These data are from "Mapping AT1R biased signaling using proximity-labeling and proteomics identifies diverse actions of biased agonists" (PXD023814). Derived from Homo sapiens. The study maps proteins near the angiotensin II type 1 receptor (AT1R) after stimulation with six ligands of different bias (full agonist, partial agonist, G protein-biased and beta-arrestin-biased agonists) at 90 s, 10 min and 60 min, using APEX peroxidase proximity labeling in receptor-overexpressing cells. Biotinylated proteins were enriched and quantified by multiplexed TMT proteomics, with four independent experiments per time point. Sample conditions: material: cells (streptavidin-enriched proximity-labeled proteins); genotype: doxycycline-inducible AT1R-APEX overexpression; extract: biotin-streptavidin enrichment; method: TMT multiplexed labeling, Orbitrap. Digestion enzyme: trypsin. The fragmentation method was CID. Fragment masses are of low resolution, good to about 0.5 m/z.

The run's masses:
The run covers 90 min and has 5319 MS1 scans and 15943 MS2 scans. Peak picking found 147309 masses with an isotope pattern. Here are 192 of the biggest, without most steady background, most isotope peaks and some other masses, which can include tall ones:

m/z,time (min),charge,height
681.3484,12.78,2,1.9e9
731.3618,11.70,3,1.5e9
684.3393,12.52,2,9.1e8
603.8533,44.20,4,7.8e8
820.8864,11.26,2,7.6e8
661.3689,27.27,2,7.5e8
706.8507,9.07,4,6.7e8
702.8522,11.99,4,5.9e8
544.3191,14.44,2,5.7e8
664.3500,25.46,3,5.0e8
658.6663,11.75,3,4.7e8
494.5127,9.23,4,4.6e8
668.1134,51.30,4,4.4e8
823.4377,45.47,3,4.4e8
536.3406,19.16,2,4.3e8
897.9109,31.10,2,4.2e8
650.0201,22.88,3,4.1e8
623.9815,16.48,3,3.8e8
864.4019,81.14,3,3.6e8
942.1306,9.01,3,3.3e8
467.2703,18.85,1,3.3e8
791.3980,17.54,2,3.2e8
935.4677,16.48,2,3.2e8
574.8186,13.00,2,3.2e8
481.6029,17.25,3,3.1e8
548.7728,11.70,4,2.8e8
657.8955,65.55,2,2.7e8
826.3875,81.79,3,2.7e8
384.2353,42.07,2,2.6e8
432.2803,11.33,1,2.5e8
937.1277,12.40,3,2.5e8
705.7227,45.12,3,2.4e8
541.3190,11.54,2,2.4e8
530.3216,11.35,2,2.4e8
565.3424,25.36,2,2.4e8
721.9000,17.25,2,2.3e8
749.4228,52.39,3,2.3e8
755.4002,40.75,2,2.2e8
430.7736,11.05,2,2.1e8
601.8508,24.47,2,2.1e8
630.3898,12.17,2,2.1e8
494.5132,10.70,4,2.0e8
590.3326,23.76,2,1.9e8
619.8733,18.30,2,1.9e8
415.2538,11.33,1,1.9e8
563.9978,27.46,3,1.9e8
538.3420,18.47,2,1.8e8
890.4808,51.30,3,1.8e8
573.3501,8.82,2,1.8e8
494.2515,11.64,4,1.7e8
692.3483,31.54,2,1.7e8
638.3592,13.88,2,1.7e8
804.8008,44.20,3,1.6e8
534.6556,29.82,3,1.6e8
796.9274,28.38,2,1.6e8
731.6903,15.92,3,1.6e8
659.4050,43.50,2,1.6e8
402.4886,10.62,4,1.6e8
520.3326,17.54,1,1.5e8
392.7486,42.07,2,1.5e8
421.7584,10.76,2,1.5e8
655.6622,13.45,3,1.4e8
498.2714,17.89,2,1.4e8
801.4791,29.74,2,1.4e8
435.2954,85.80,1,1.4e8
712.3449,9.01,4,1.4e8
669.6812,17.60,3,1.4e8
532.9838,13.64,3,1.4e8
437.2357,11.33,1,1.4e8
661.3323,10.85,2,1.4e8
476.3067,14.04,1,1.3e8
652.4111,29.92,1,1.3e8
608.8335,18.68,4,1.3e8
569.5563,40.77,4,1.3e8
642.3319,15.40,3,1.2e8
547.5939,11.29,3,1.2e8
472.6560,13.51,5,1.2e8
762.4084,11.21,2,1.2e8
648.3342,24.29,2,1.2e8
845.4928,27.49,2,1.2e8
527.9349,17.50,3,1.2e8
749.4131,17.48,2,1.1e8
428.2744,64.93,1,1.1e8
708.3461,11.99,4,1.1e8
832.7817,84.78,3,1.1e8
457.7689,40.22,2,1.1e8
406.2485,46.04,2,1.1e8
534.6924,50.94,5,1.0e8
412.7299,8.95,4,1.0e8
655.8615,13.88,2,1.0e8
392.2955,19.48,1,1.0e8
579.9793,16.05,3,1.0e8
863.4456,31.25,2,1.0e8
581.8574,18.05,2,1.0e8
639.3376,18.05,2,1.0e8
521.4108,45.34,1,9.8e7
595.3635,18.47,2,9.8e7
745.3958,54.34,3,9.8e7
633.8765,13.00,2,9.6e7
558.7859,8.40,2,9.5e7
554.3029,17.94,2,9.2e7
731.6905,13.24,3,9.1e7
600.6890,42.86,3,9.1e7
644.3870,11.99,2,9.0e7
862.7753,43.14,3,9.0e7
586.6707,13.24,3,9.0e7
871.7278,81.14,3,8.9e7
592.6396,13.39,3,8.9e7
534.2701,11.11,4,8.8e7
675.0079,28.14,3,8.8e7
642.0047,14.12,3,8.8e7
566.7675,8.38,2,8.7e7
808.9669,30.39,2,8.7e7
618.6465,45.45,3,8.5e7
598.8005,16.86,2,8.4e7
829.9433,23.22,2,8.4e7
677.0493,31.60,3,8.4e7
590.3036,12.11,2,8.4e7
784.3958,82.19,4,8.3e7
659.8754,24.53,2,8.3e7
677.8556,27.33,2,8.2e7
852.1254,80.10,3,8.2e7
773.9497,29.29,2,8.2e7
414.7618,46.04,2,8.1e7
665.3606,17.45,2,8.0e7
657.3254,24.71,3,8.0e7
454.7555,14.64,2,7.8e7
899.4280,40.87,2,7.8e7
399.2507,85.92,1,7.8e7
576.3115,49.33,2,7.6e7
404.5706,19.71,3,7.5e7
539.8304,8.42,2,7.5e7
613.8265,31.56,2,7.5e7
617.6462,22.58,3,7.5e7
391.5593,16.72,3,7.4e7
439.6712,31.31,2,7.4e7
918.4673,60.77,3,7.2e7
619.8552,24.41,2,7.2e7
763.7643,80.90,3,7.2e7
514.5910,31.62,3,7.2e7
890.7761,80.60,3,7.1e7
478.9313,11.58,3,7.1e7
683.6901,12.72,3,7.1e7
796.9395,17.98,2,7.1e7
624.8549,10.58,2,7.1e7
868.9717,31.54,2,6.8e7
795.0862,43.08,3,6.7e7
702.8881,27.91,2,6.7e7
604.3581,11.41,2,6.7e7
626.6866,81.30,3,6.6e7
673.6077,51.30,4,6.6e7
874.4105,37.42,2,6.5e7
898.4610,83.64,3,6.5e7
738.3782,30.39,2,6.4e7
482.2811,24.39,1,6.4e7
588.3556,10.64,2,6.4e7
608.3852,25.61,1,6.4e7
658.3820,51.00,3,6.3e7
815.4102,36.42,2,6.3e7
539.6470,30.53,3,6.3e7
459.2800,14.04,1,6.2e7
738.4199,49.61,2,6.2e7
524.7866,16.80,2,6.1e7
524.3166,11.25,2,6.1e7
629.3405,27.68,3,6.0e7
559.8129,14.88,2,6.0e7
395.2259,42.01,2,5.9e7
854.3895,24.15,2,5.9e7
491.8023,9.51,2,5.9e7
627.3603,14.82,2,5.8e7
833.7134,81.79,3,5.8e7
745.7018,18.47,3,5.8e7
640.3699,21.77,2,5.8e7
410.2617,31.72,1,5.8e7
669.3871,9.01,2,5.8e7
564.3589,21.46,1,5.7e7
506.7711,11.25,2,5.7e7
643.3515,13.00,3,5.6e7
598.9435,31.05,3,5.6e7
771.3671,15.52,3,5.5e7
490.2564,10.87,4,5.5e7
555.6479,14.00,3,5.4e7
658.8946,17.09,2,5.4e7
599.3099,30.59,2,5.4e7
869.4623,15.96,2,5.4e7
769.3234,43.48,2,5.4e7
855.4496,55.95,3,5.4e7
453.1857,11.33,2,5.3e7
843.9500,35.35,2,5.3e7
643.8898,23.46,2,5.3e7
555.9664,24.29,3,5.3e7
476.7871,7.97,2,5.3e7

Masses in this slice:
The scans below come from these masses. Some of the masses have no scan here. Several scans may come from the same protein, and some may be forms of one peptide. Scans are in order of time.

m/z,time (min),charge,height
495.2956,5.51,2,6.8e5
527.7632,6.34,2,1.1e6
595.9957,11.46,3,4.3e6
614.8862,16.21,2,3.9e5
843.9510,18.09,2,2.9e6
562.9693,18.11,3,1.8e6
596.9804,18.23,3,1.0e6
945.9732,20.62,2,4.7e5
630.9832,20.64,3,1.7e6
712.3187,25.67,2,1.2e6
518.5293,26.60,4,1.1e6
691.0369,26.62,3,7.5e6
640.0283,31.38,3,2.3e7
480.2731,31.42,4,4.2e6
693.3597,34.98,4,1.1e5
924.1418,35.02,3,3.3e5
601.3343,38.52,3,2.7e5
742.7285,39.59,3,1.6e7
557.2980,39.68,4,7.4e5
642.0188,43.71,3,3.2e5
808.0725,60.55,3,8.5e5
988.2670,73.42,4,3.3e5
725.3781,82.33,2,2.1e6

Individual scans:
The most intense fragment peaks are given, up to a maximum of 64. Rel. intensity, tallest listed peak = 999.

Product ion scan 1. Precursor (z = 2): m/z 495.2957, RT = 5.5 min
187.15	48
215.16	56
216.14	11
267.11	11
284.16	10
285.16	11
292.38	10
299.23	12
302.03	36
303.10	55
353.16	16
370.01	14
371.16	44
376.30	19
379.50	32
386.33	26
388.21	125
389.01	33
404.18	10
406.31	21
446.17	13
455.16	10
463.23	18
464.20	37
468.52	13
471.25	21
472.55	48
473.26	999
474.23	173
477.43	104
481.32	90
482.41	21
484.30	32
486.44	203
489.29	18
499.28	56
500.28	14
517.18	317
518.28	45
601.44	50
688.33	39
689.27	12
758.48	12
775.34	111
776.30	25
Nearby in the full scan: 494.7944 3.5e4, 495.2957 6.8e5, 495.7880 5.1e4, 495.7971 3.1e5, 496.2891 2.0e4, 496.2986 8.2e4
Peak identities: y2 (473.26), y3 (601.44), y4 (688.33), y5 (775.34), y5 2+ (388.21), b2 (215.16), b3 (302.03), b5 (517.18), b4-H2O (371.16), b5-H2O (499.28), a2 (187.15), precursor-H2O 2+ (486.44), y2 isotope (474.23), b5 isotope (518.28), y4 isotope (689.27), y5 isotope (776.30)
Sequence: TLSSQPK(+229.16)
Est. probability: 0.99

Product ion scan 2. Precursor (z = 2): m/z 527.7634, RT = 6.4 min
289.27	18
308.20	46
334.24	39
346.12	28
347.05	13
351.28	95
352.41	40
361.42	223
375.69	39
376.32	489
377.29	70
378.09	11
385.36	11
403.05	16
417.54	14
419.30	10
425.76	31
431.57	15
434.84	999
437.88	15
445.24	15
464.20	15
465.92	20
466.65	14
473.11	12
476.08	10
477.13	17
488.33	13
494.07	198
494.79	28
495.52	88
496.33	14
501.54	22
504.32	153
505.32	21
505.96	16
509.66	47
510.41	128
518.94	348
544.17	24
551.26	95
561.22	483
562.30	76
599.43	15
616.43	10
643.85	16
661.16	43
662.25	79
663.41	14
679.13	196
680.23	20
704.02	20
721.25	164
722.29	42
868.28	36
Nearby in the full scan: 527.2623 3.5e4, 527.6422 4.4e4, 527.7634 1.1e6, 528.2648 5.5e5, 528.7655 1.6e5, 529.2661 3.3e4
Peak identities: y1 (376.32), y2 (504.32), y3 (561.22), y4 (721.25), y4 2+ (361.42), y5 (868.28), y5 2+ (434.84), b3 (334.24), b4 (494.07), b5 (551.26), b6 (679.13), y3-NH3 (544.17), b6-H2O (661.16), b6-NH3 (662.25), precursor-H2O 2+ (518.94), y1 isotope (377.29), y2 isotope (505.32), y3 isotope (562.30), b6-NH3 isotope (663.41), b6 isotope (680.23), y4 isotope (722.29)
Sequence: GEFC(+57.02)GQK(+229.16)
Est. probability: 0.99

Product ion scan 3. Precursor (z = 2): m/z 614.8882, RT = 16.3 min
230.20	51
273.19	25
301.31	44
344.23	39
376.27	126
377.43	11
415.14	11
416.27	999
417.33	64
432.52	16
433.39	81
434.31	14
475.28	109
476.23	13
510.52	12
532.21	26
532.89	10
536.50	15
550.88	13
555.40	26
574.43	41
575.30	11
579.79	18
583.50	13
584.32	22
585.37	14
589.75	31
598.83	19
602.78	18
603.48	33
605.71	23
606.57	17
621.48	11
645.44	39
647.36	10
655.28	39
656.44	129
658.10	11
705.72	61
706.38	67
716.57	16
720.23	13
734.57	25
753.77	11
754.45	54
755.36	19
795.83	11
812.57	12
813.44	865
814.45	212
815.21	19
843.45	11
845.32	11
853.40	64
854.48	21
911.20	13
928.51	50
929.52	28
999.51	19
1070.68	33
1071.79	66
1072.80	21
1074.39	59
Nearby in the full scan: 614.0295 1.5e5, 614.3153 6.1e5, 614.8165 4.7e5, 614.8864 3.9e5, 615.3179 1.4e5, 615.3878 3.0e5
Peak identities: y1 (376.27), y2 (475.28), y3 (574.43), y4 (645.44), y6 (813.44), y7 (928.51), b1 (301.31), b2 (416.27), b4 (584.32), b5 (655.28), b6 (754.45), b7 (853.40), a1 (273.19), y1 isotope (377.43), b2 isotope (417.33), y2 isotope (476.23), y3 isotope (575.30), b6 isotope (755.36), y6 isotope (814.45), b7 isotope (854.48), y7 isotope (929.52)
Sequence: (+229.16)-ADPAAVVK(+229.16)
Est. probability: 0.99

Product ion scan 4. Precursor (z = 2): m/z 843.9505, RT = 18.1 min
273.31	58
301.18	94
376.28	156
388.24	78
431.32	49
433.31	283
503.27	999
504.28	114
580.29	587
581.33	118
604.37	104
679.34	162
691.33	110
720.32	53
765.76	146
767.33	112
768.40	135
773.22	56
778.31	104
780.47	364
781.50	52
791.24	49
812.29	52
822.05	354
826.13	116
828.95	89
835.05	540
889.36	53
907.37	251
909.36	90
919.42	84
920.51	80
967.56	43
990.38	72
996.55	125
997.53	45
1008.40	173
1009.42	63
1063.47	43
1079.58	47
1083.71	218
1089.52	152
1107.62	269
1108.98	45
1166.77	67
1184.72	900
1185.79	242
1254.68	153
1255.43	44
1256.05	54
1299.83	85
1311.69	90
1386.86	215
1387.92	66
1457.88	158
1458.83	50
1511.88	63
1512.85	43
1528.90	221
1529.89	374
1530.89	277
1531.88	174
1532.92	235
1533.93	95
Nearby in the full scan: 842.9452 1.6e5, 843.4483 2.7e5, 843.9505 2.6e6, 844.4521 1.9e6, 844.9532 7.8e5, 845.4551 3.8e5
Peak identities: y1 (376.28), y2 (433.31), y3 (580.29), y4 (679.34), y5 (780.47), y6 (909.36), y7 (996.55), y8 (1083.71), y9 (1184.72), y10 (1299.83), y11 (1386.86), b1 (301.18), b2 (388.24), b3 (503.27), b4 (604.37), b5 (691.33), b6 (778.31), b7 (907.37), b8 (1008.40), b9 (1107.62), b10 (1254.68), b11 (1311.69), y9-H2O (1166.77), b7-H2O (889.36), b8-H2O (990.38), b9-H2O (1089.52), a1 (273.31), a9 (1079.58), precursor-H2O 2+ (835.05), b3 isotope (504.28), y3 isotope (581.33), y5 isotope (781.50), y7 isotope (997.53), b8 isotope (1009.42), y9 isotope (1185.79), y11 isotope (1387.92)
Sequence: (+229.16)-ASDTSSETVFGK(+229.16)
Est. probability: 0.99

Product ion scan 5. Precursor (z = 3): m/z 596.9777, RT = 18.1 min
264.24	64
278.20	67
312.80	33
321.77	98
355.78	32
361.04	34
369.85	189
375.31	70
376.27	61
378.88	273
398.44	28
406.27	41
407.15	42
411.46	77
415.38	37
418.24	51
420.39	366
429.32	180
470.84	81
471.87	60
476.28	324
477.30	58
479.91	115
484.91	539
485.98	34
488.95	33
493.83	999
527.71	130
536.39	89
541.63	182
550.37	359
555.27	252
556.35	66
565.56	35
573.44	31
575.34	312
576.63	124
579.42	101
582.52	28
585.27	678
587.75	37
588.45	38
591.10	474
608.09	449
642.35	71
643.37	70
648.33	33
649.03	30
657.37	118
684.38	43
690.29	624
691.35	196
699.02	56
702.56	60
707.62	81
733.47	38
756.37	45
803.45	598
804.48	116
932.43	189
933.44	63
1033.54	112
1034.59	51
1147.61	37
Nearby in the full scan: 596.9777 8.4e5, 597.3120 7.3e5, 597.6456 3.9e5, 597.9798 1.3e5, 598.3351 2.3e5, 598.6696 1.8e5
Peak identities: y3 (375.31), y4 (476.28), y5 (575.34), y6 (690.29), y7 (803.45), y8 (932.43), y9 (1033.54), y10 (1147.61), b2 (418.24), b3 (555.27), b3 2+ (278.20), b4 (642.35), b4 2+ (321.77), b5 (756.37), b5 2+ (378.88), b6 2+ (429.32), b7 2+ (493.83), b8 2+ (550.37), b9 2+ (608.09), b10 2+ (657.37), b11 2+ (707.62), b5-H2O 2+ (369.85), b7-H2O 2+ (484.91), b10-H2O 2+ (648.33), precursor-H2O 3+ (591.10), y4 isotope (477.30), b3 isotope (556.35), y6 isotope (691.35), y7 isotope (804.48), y8 isotope (933.44), y9 isotope (1034.59)
Sequence: (+229.16)-MGHSNTEIDVTSLR
Est. probability: 0.99

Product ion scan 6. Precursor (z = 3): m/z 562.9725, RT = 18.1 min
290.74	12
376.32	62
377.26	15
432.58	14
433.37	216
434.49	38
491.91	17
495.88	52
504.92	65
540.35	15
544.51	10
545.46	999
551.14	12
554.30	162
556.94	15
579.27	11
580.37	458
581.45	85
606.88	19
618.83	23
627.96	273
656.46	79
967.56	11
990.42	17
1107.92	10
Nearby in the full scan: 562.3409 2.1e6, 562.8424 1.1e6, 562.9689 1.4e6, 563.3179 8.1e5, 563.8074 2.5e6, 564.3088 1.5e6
The same neutral mass as scan 4, in a different charge state and at about the same time. The peaks in common include that scan's y1, y2 and y3.
Peak identities: y1 (376.32), y2 (433.37), y3 (580.37), b8 2+ (504.92), b9 2+ (554.30), b10 2+ (627.96), b11 2+ (656.46), b8-H2O 2+ (495.88), b9-H2O 2+ (545.46), b10-H2O 2+ (618.83), y1 isotope (377.26), y2 isotope (434.49), y3 isotope (581.45)
Sequence: (+229.16)-ASDTSSETVFGK(+229.16)
Est. probability: 0.90

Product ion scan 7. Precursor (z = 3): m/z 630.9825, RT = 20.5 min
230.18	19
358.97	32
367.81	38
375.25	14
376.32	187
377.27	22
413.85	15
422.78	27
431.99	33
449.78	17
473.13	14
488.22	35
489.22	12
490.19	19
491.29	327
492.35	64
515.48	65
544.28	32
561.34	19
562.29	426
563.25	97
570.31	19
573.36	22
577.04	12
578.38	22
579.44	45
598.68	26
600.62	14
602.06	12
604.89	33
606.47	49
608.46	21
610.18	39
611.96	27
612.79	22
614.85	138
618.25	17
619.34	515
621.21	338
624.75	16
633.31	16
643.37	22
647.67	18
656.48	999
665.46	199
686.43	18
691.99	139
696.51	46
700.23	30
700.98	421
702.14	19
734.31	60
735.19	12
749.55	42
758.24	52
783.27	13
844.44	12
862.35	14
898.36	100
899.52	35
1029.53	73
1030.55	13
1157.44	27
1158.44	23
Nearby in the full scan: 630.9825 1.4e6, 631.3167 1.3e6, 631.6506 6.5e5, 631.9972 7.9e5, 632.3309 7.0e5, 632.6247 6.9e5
Peak identities: y1 (376.32), y2 (491.29), y3 (562.29), y5 (734.31), y5 2+ (367.81), b4 (696.51), b6 (898.36), b7 (1029.53), b8 (1157.44), b8 2+ (579.44), b10 2+ (665.46), b11 2+ (700.98), b12 2+ (758.24), y3-H2O (544.28), y6-H2O 2+ (422.78), b9-H2O 2+ (621.21), b10-H2O 2+ (656.48), b11-H2O 2+ (691.99), b12-H2O 2+ (749.55), y1 isotope (377.27), y2 isotope (492.35), y3 isotope (563.25), y5 isotope (735.19), b6 isotope (899.52), b7 isotope (1030.55), b8 isotope (1158.44)
Sequence: (+229.16)-AMTYSDMQTAADK(+229.16)
Est. probability: 0.99

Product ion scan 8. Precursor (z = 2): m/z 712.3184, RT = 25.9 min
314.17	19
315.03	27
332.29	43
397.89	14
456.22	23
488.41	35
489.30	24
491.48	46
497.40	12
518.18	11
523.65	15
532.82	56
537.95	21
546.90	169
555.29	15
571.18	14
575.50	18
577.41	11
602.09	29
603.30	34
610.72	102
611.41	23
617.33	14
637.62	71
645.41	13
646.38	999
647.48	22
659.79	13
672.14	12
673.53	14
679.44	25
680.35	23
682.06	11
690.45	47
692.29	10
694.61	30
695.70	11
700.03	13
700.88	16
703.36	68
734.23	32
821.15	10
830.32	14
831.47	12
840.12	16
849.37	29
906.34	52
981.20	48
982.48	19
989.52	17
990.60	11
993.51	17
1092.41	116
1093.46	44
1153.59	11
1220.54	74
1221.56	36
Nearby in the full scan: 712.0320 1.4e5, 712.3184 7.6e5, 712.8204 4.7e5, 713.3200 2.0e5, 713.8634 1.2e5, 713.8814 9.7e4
Peak identities: y3 (332.29), y6 (690.45), b3 (603.30), b4 (734.23), b5 (849.37), b6 (906.34), b7 (1092.41), b8 (1220.54), y3-NH3 (315.03), precursor-H2O 2+ (703.36), b7 isotope (1093.46), b8 isotope (1221.56)
Sequence: (+229.16)-C(+57.02)VNMDGWQAN
Est. probability: 0.99

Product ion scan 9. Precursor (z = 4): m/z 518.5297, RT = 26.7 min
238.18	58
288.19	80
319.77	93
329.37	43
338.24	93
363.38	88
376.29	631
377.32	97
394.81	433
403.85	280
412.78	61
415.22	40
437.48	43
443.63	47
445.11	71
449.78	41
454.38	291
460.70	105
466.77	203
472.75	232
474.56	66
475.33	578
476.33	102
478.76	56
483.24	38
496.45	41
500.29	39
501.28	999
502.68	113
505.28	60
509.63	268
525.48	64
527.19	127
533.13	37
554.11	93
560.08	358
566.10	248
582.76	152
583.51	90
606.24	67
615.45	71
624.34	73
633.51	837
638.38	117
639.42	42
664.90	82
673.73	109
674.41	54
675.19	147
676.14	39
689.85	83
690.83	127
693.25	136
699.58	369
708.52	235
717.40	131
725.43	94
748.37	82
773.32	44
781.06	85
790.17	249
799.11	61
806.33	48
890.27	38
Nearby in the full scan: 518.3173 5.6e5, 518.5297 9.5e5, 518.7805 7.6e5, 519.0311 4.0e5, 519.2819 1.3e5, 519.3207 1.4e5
Peak identities: y1 (376.29), y2 (475.33), y2 2+ (238.18), y3 (638.38), y3 2+ (319.77), y4 (725.43), y4 2+ (363.38), y5 2+ (412.78), y7 2+ (525.48), y8 2+ (582.76), y9 2+ (633.51), y10 2+ (689.85), b4 (606.24), b5 (693.25), b6 (806.33), b7 2+ (454.38), b9 2+ (560.08), b11 2+ (673.73), b12 2+ (717.40), b13 2+ (799.11), b3-H2O (501.28), b11-H2O 2+ (664.90), b12-H2O 2+ or y4-NH3 (708.52), y1 isotope (377.32), y2 isotope (476.33), y3 isotope (639.42)
Sequence: (+229.16)-DSSSSLTDPQVSYVK(+229.16)
Est. probability: 0.99

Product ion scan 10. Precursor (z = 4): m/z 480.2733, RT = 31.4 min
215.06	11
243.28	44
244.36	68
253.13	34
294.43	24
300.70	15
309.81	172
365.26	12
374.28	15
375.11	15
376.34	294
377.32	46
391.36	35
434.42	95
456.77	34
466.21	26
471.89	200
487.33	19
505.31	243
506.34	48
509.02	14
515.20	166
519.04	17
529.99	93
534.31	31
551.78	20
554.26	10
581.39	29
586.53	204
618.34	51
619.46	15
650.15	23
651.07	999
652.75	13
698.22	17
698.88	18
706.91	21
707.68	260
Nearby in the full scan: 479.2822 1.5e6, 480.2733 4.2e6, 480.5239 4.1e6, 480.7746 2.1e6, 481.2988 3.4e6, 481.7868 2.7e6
Peak identities: y1 (376.34), y2 (505.31), y2 2+ (253.13), y3 (618.34), y3 2+ (309.81), b2 2+ (243.28), b7 2+ (529.99), b8 2+ (586.53), b9 2+ (651.07), b10 2+ (707.68), y1 isotope (377.32), y2 isotope (506.34), y3 isotope (619.46)
Sequence: (+229.16)-VRPSEEMLELEK(+229.16)
Est. probability: 0.99

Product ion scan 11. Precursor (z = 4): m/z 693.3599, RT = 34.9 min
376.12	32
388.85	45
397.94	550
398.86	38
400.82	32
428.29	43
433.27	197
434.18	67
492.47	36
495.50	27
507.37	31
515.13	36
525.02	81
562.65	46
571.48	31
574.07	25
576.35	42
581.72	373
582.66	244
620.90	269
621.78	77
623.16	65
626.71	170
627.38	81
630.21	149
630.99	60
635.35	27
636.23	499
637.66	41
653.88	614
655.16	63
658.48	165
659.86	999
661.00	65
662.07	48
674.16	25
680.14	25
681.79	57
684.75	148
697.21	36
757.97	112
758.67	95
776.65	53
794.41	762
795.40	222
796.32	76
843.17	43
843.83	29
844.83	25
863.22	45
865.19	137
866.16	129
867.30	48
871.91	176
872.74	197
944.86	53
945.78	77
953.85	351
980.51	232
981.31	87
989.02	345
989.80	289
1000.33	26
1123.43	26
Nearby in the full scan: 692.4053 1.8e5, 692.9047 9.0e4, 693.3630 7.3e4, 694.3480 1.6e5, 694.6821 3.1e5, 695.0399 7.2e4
Peak identities: y4 (428.29), y7 (697.21), y8 (794.41), y8 2+ (397.94), y9 2+ (433.27), b10 2+ (658.48), b12 2+ (757.97), b15 2+ (871.91), b16 2+ (953.85), b17 2+ (989.02), y8 isotope (795.40)
Sequence: (+229.16)-VADREPSFLAAQGNGYAPDGPPGVR
Est. probability: 0.99

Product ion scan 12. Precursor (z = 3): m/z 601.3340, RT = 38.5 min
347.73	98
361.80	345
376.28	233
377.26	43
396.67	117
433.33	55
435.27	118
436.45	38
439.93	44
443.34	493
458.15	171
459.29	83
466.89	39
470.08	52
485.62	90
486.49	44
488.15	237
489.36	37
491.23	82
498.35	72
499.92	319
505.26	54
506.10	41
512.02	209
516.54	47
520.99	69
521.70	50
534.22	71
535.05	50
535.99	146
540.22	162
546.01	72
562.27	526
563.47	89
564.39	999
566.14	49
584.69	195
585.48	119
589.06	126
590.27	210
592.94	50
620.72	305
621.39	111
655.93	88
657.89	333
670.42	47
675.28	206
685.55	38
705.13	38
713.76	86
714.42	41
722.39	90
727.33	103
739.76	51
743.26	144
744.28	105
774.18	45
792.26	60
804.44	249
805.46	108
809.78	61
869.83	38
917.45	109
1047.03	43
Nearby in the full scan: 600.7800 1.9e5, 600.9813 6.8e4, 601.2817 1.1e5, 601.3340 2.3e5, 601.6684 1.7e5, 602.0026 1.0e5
Peak identities: y1 (376.28), y2 (562.27), y3 (675.28), y4 (804.44), y5 (917.45), y8 2+ (657.89), b2 (488.15), b4 2+ (361.80), b5 2+ (443.34), b6 2+ (499.92), b7 2+ (564.39), b8 2+ (620.72), b9 2+ (713.76), b2-H2O (470.08), b4 or y9 2+ (722.39), y1 isotope (377.26), y2 isotope (563.47), y4 isotope (805.46)
Sequence: (+229.16)-EEPHYIEIWK(+229.16)
Est. probability: 0.99

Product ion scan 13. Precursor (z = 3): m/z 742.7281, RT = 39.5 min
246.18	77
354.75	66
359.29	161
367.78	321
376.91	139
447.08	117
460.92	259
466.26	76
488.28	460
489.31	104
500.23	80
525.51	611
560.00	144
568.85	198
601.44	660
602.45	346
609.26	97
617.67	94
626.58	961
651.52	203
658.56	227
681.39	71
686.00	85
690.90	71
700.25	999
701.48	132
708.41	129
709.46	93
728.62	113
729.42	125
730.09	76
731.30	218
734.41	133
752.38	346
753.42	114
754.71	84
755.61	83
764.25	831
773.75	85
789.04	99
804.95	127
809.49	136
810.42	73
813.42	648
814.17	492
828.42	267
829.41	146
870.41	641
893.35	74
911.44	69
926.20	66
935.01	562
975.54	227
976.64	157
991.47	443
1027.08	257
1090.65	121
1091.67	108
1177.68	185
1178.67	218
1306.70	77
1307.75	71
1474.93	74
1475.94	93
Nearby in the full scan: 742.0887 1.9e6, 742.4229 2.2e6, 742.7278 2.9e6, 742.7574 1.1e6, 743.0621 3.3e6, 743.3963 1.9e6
Peak identities: y2 (246.18), y3 (359.29), y4 (488.28), y5 (601.44), y7 (828.42), y8 (975.54), y9 (1090.65), y10 (1177.68), y11 (1306.70), y13 (1474.93), b2 (466.26), b4 (651.52), b5 (752.38), b5 2+ (376.91), b7 2+ (460.92), b8 2+ (525.51), b9 2+ (568.85), b10 2+ (626.58), b12 2+ (764.25), b13 2+ (813.42), b14 2+ (870.41), b16 2+ (991.47), b5-H2O (734.41), b9-H2O 2+ (560.00), b11-H2O 2+ (690.90), y6 or b11 2+ (700.25), y4 isotope (489.31), y5 isotope (602.45), b5 isotope (753.42), y7 isotope (829.41), y8 isotope (976.64), y11 isotope (1307.75)
Sequence: (+229.16)-HVGQTPAESDFQVLEIAR
Est. probability: 0.99

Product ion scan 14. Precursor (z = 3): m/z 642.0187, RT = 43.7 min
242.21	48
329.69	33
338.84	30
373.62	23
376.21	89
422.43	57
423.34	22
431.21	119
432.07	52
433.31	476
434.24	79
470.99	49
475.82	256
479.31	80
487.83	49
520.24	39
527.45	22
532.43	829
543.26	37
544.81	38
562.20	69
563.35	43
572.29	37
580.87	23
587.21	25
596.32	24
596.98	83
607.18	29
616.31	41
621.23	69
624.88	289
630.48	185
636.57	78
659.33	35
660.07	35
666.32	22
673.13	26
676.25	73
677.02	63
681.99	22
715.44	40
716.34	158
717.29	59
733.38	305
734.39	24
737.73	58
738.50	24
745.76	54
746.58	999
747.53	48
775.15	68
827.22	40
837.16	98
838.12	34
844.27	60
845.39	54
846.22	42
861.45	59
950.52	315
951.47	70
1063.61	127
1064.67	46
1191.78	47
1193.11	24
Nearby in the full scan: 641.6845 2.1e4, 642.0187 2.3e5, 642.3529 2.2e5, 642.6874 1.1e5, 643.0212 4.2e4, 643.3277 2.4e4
Peak identities: y1 (376.21), y2 (433.31), y3 (562.20), y4 (676.25), y5 (733.38), y6 (861.45), y6 2+ (431.21), y7 2+ (487.83), b3 (621.23), b5 (837.16), b6 (950.52), b6 2+ (475.82), b7 (1063.61), b7 2+ (532.43), b8 (1191.78), b8 2+ (596.32), b9 2+ (624.88), b10 2+ (681.99), b11 2+ (746.58), y4-NH3 (659.33), y5-H2O (715.44), y5-NH3 (716.34), y2 isotope (434.24), y5-NH3 isotope (717.29), y5 isotope (734.39), b5 isotope (838.12), b6 isotope (951.47), b7 isotope (1064.67)
Sequence: (+229.16)-EYVTDLLQGNEGK(+229.16)
Est. probability: 0.99

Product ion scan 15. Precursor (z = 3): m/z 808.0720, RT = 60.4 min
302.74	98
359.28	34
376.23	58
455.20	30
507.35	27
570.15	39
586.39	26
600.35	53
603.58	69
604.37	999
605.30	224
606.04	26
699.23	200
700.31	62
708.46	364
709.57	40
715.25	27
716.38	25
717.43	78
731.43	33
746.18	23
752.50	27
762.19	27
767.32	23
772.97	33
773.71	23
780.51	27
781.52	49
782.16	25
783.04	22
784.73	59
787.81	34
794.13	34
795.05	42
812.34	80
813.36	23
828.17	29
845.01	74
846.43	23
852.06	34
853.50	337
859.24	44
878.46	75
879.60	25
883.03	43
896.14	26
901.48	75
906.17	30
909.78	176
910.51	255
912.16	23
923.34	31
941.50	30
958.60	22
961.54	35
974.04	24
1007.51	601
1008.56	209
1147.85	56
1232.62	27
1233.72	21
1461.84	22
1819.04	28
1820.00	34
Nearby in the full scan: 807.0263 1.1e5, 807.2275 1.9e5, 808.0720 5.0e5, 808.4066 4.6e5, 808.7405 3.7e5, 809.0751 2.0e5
Peak identities: y1 (376.23), y2 (507.35), y3 (604.37), y3 2+ (302.74), y4 (717.43), y5 (846.43), y6 (961.54), y10 2+ (708.46), y11 2+ (772.97), b3 (600.35), b4 (715.25), b5 (878.46), b6 (1007.51), b8 (1232.62), b10 2+ (731.43), b12 2+ (853.50), b13 2+ (909.78), b14 2+ (958.60), y3-H2O (586.39), y10-H2O 2+ (699.23), y3 isotope (605.30), b5 isotope (879.60), b6 isotope (1008.56), b8 isotope (1233.72)
Sequence: (+229.16)-ALWDYEPQNDDELPMK(+229.16)
Est. probability: 0.99

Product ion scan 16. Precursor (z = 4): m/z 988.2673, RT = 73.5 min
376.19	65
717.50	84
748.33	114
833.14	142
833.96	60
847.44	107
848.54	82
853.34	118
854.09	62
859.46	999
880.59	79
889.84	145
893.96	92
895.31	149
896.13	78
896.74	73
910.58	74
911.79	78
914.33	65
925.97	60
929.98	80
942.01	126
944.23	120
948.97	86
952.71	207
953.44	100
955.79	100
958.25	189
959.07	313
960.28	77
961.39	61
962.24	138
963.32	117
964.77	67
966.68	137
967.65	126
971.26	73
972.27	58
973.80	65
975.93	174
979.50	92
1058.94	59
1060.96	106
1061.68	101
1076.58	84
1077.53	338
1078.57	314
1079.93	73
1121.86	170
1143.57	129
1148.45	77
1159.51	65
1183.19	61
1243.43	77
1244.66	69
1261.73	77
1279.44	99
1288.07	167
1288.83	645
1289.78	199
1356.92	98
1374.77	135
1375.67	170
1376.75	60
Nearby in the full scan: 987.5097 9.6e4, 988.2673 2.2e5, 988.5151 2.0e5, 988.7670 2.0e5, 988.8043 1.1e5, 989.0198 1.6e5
Peak identities: y1 (376.19), y4 (717.50), y13 2+ (833.14), y16 2+ (975.93), y18 2+ (1060.96), y22 2+ (1288.07), y22 3+ (859.46), y24 3+ (925.97), y25 3+ (958.25), b4 (748.33), b5 (847.44), b7 (1077.53), b9 (1261.73), b10 (1374.77), b19 2+ (1143.57), y16-H2O 2+ (966.68)
Sequence: (+229.16)-IIYEVDDPSLPNDEGITALHNAVC(+57.02)AGHTEIVK(+229.16) picked at isotope +1
Est. probability: 0.65
Lower-ranked matches: (+229.16)-IIYEVDDPSLPNDEGITALHN(+0.98)AVC(+57.02)AGHTEIVK(+229.16) (prob. 0.15); anything else (prob. 0.20)
The extra dalton could be deamidation or an isotope peak.

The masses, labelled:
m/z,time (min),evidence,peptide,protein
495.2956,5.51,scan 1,TLSSQPK(+229.16),AFAP1
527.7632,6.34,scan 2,GEFC(+57.02)GQK(+229.16),SLC44A2
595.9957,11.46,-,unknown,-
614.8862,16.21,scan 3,(+229.16)-ADPAAVVK(+229.16),AFAP1
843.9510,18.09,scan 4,(+229.16)-ASDTSSETVFGK(+229.16),LUZP1
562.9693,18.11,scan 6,(+229.16)-ASDTSSETVFGK(+229.16),LUZP1
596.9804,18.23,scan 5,(+229.16)-MGHSNTEIDVTSLR,AHCYL1
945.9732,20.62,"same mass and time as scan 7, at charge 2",(+229.16)-AMTYSDMQTAADK(+229.16),TP53BP2
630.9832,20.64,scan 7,(+229.16)-AMTYSDMQTAADK(+229.16),TP53BP2
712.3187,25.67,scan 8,(+229.16)-C(+57.02)VNMDGWQAN,AHCYL1
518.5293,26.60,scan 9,(+229.16)-DSSSSLTDPQVSYVK(+229.16),FARP2
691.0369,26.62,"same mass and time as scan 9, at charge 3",(+229.16)-DSSSSLTDPQVSYVK(+229.16),FARP2
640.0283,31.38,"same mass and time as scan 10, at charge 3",(+229.16)-VRPSEEMLELEK(+229.16),PALM2AKAP2
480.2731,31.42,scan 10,(+229.16)-VRPSEEMLELEK(+229.16),PALM2AKAP2
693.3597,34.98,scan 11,(+229.16)-VADREPSFLAAQGNGYAPDGPPGVR,ARHGAP39
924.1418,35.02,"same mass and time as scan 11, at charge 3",(+229.16)-VADREPSFLAAQGNGYAPDGPPGVR,ARHGAP39
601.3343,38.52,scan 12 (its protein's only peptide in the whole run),(+229.16)-EEPHYIEIWK(+229.16),SECISBP2 (rests on one peptide)
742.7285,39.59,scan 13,(+229.16)-HVGQTPAESDFQVLEIAR,FARP2
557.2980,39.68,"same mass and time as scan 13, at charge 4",(+229.16)-HVGQTPAESDFQVLEIAR,FARP2
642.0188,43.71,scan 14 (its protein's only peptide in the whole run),(+229.16)-EYVTDLLQGNEGK(+229.16),TRIP4 (rests on one peptide)
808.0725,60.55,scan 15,(+229.16)-ALWDYEPQNDDELPMK(+229.16),TP53BP2
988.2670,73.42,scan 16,(+229.16)-IIYEVDDPSLPNDEGITALHNAVC(+57.02)AGHTEIVK(+229.16) picked at isotope +1 (uncertain),"TP53BP2, if the peptide is right"
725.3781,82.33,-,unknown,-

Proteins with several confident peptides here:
- Scans 1 and 3: 2 peptides of Actin filament-associated protein 1 (AFAP1, Q8N556). These scans cover residues 529-535 and 537-544 of its 730 residues.
- Scans 5 and 8: 2 peptides of S-adenosylhomocysteine hydrolase-like protein 1 (AHCYL1, O43865). These scans cover residues 215-224 and 397-410 of its 530 residues.
- Scans 7 and 15: 2 peptides of Apoptosis-stimulating of p53 protein 2 (TP53BP2, Q13625). These scans cover residues 1020-1032 and 1064-1079 of its 1128 residues. Scan 16 may belong here too.
- Scans 9 and 13: 2 peptides of FERM, ARHGEF and pleckstrin domain-containing protein 2 (FARP2, O94887). These scans cover residues 207-224 and 424-438 of its 1054 residues.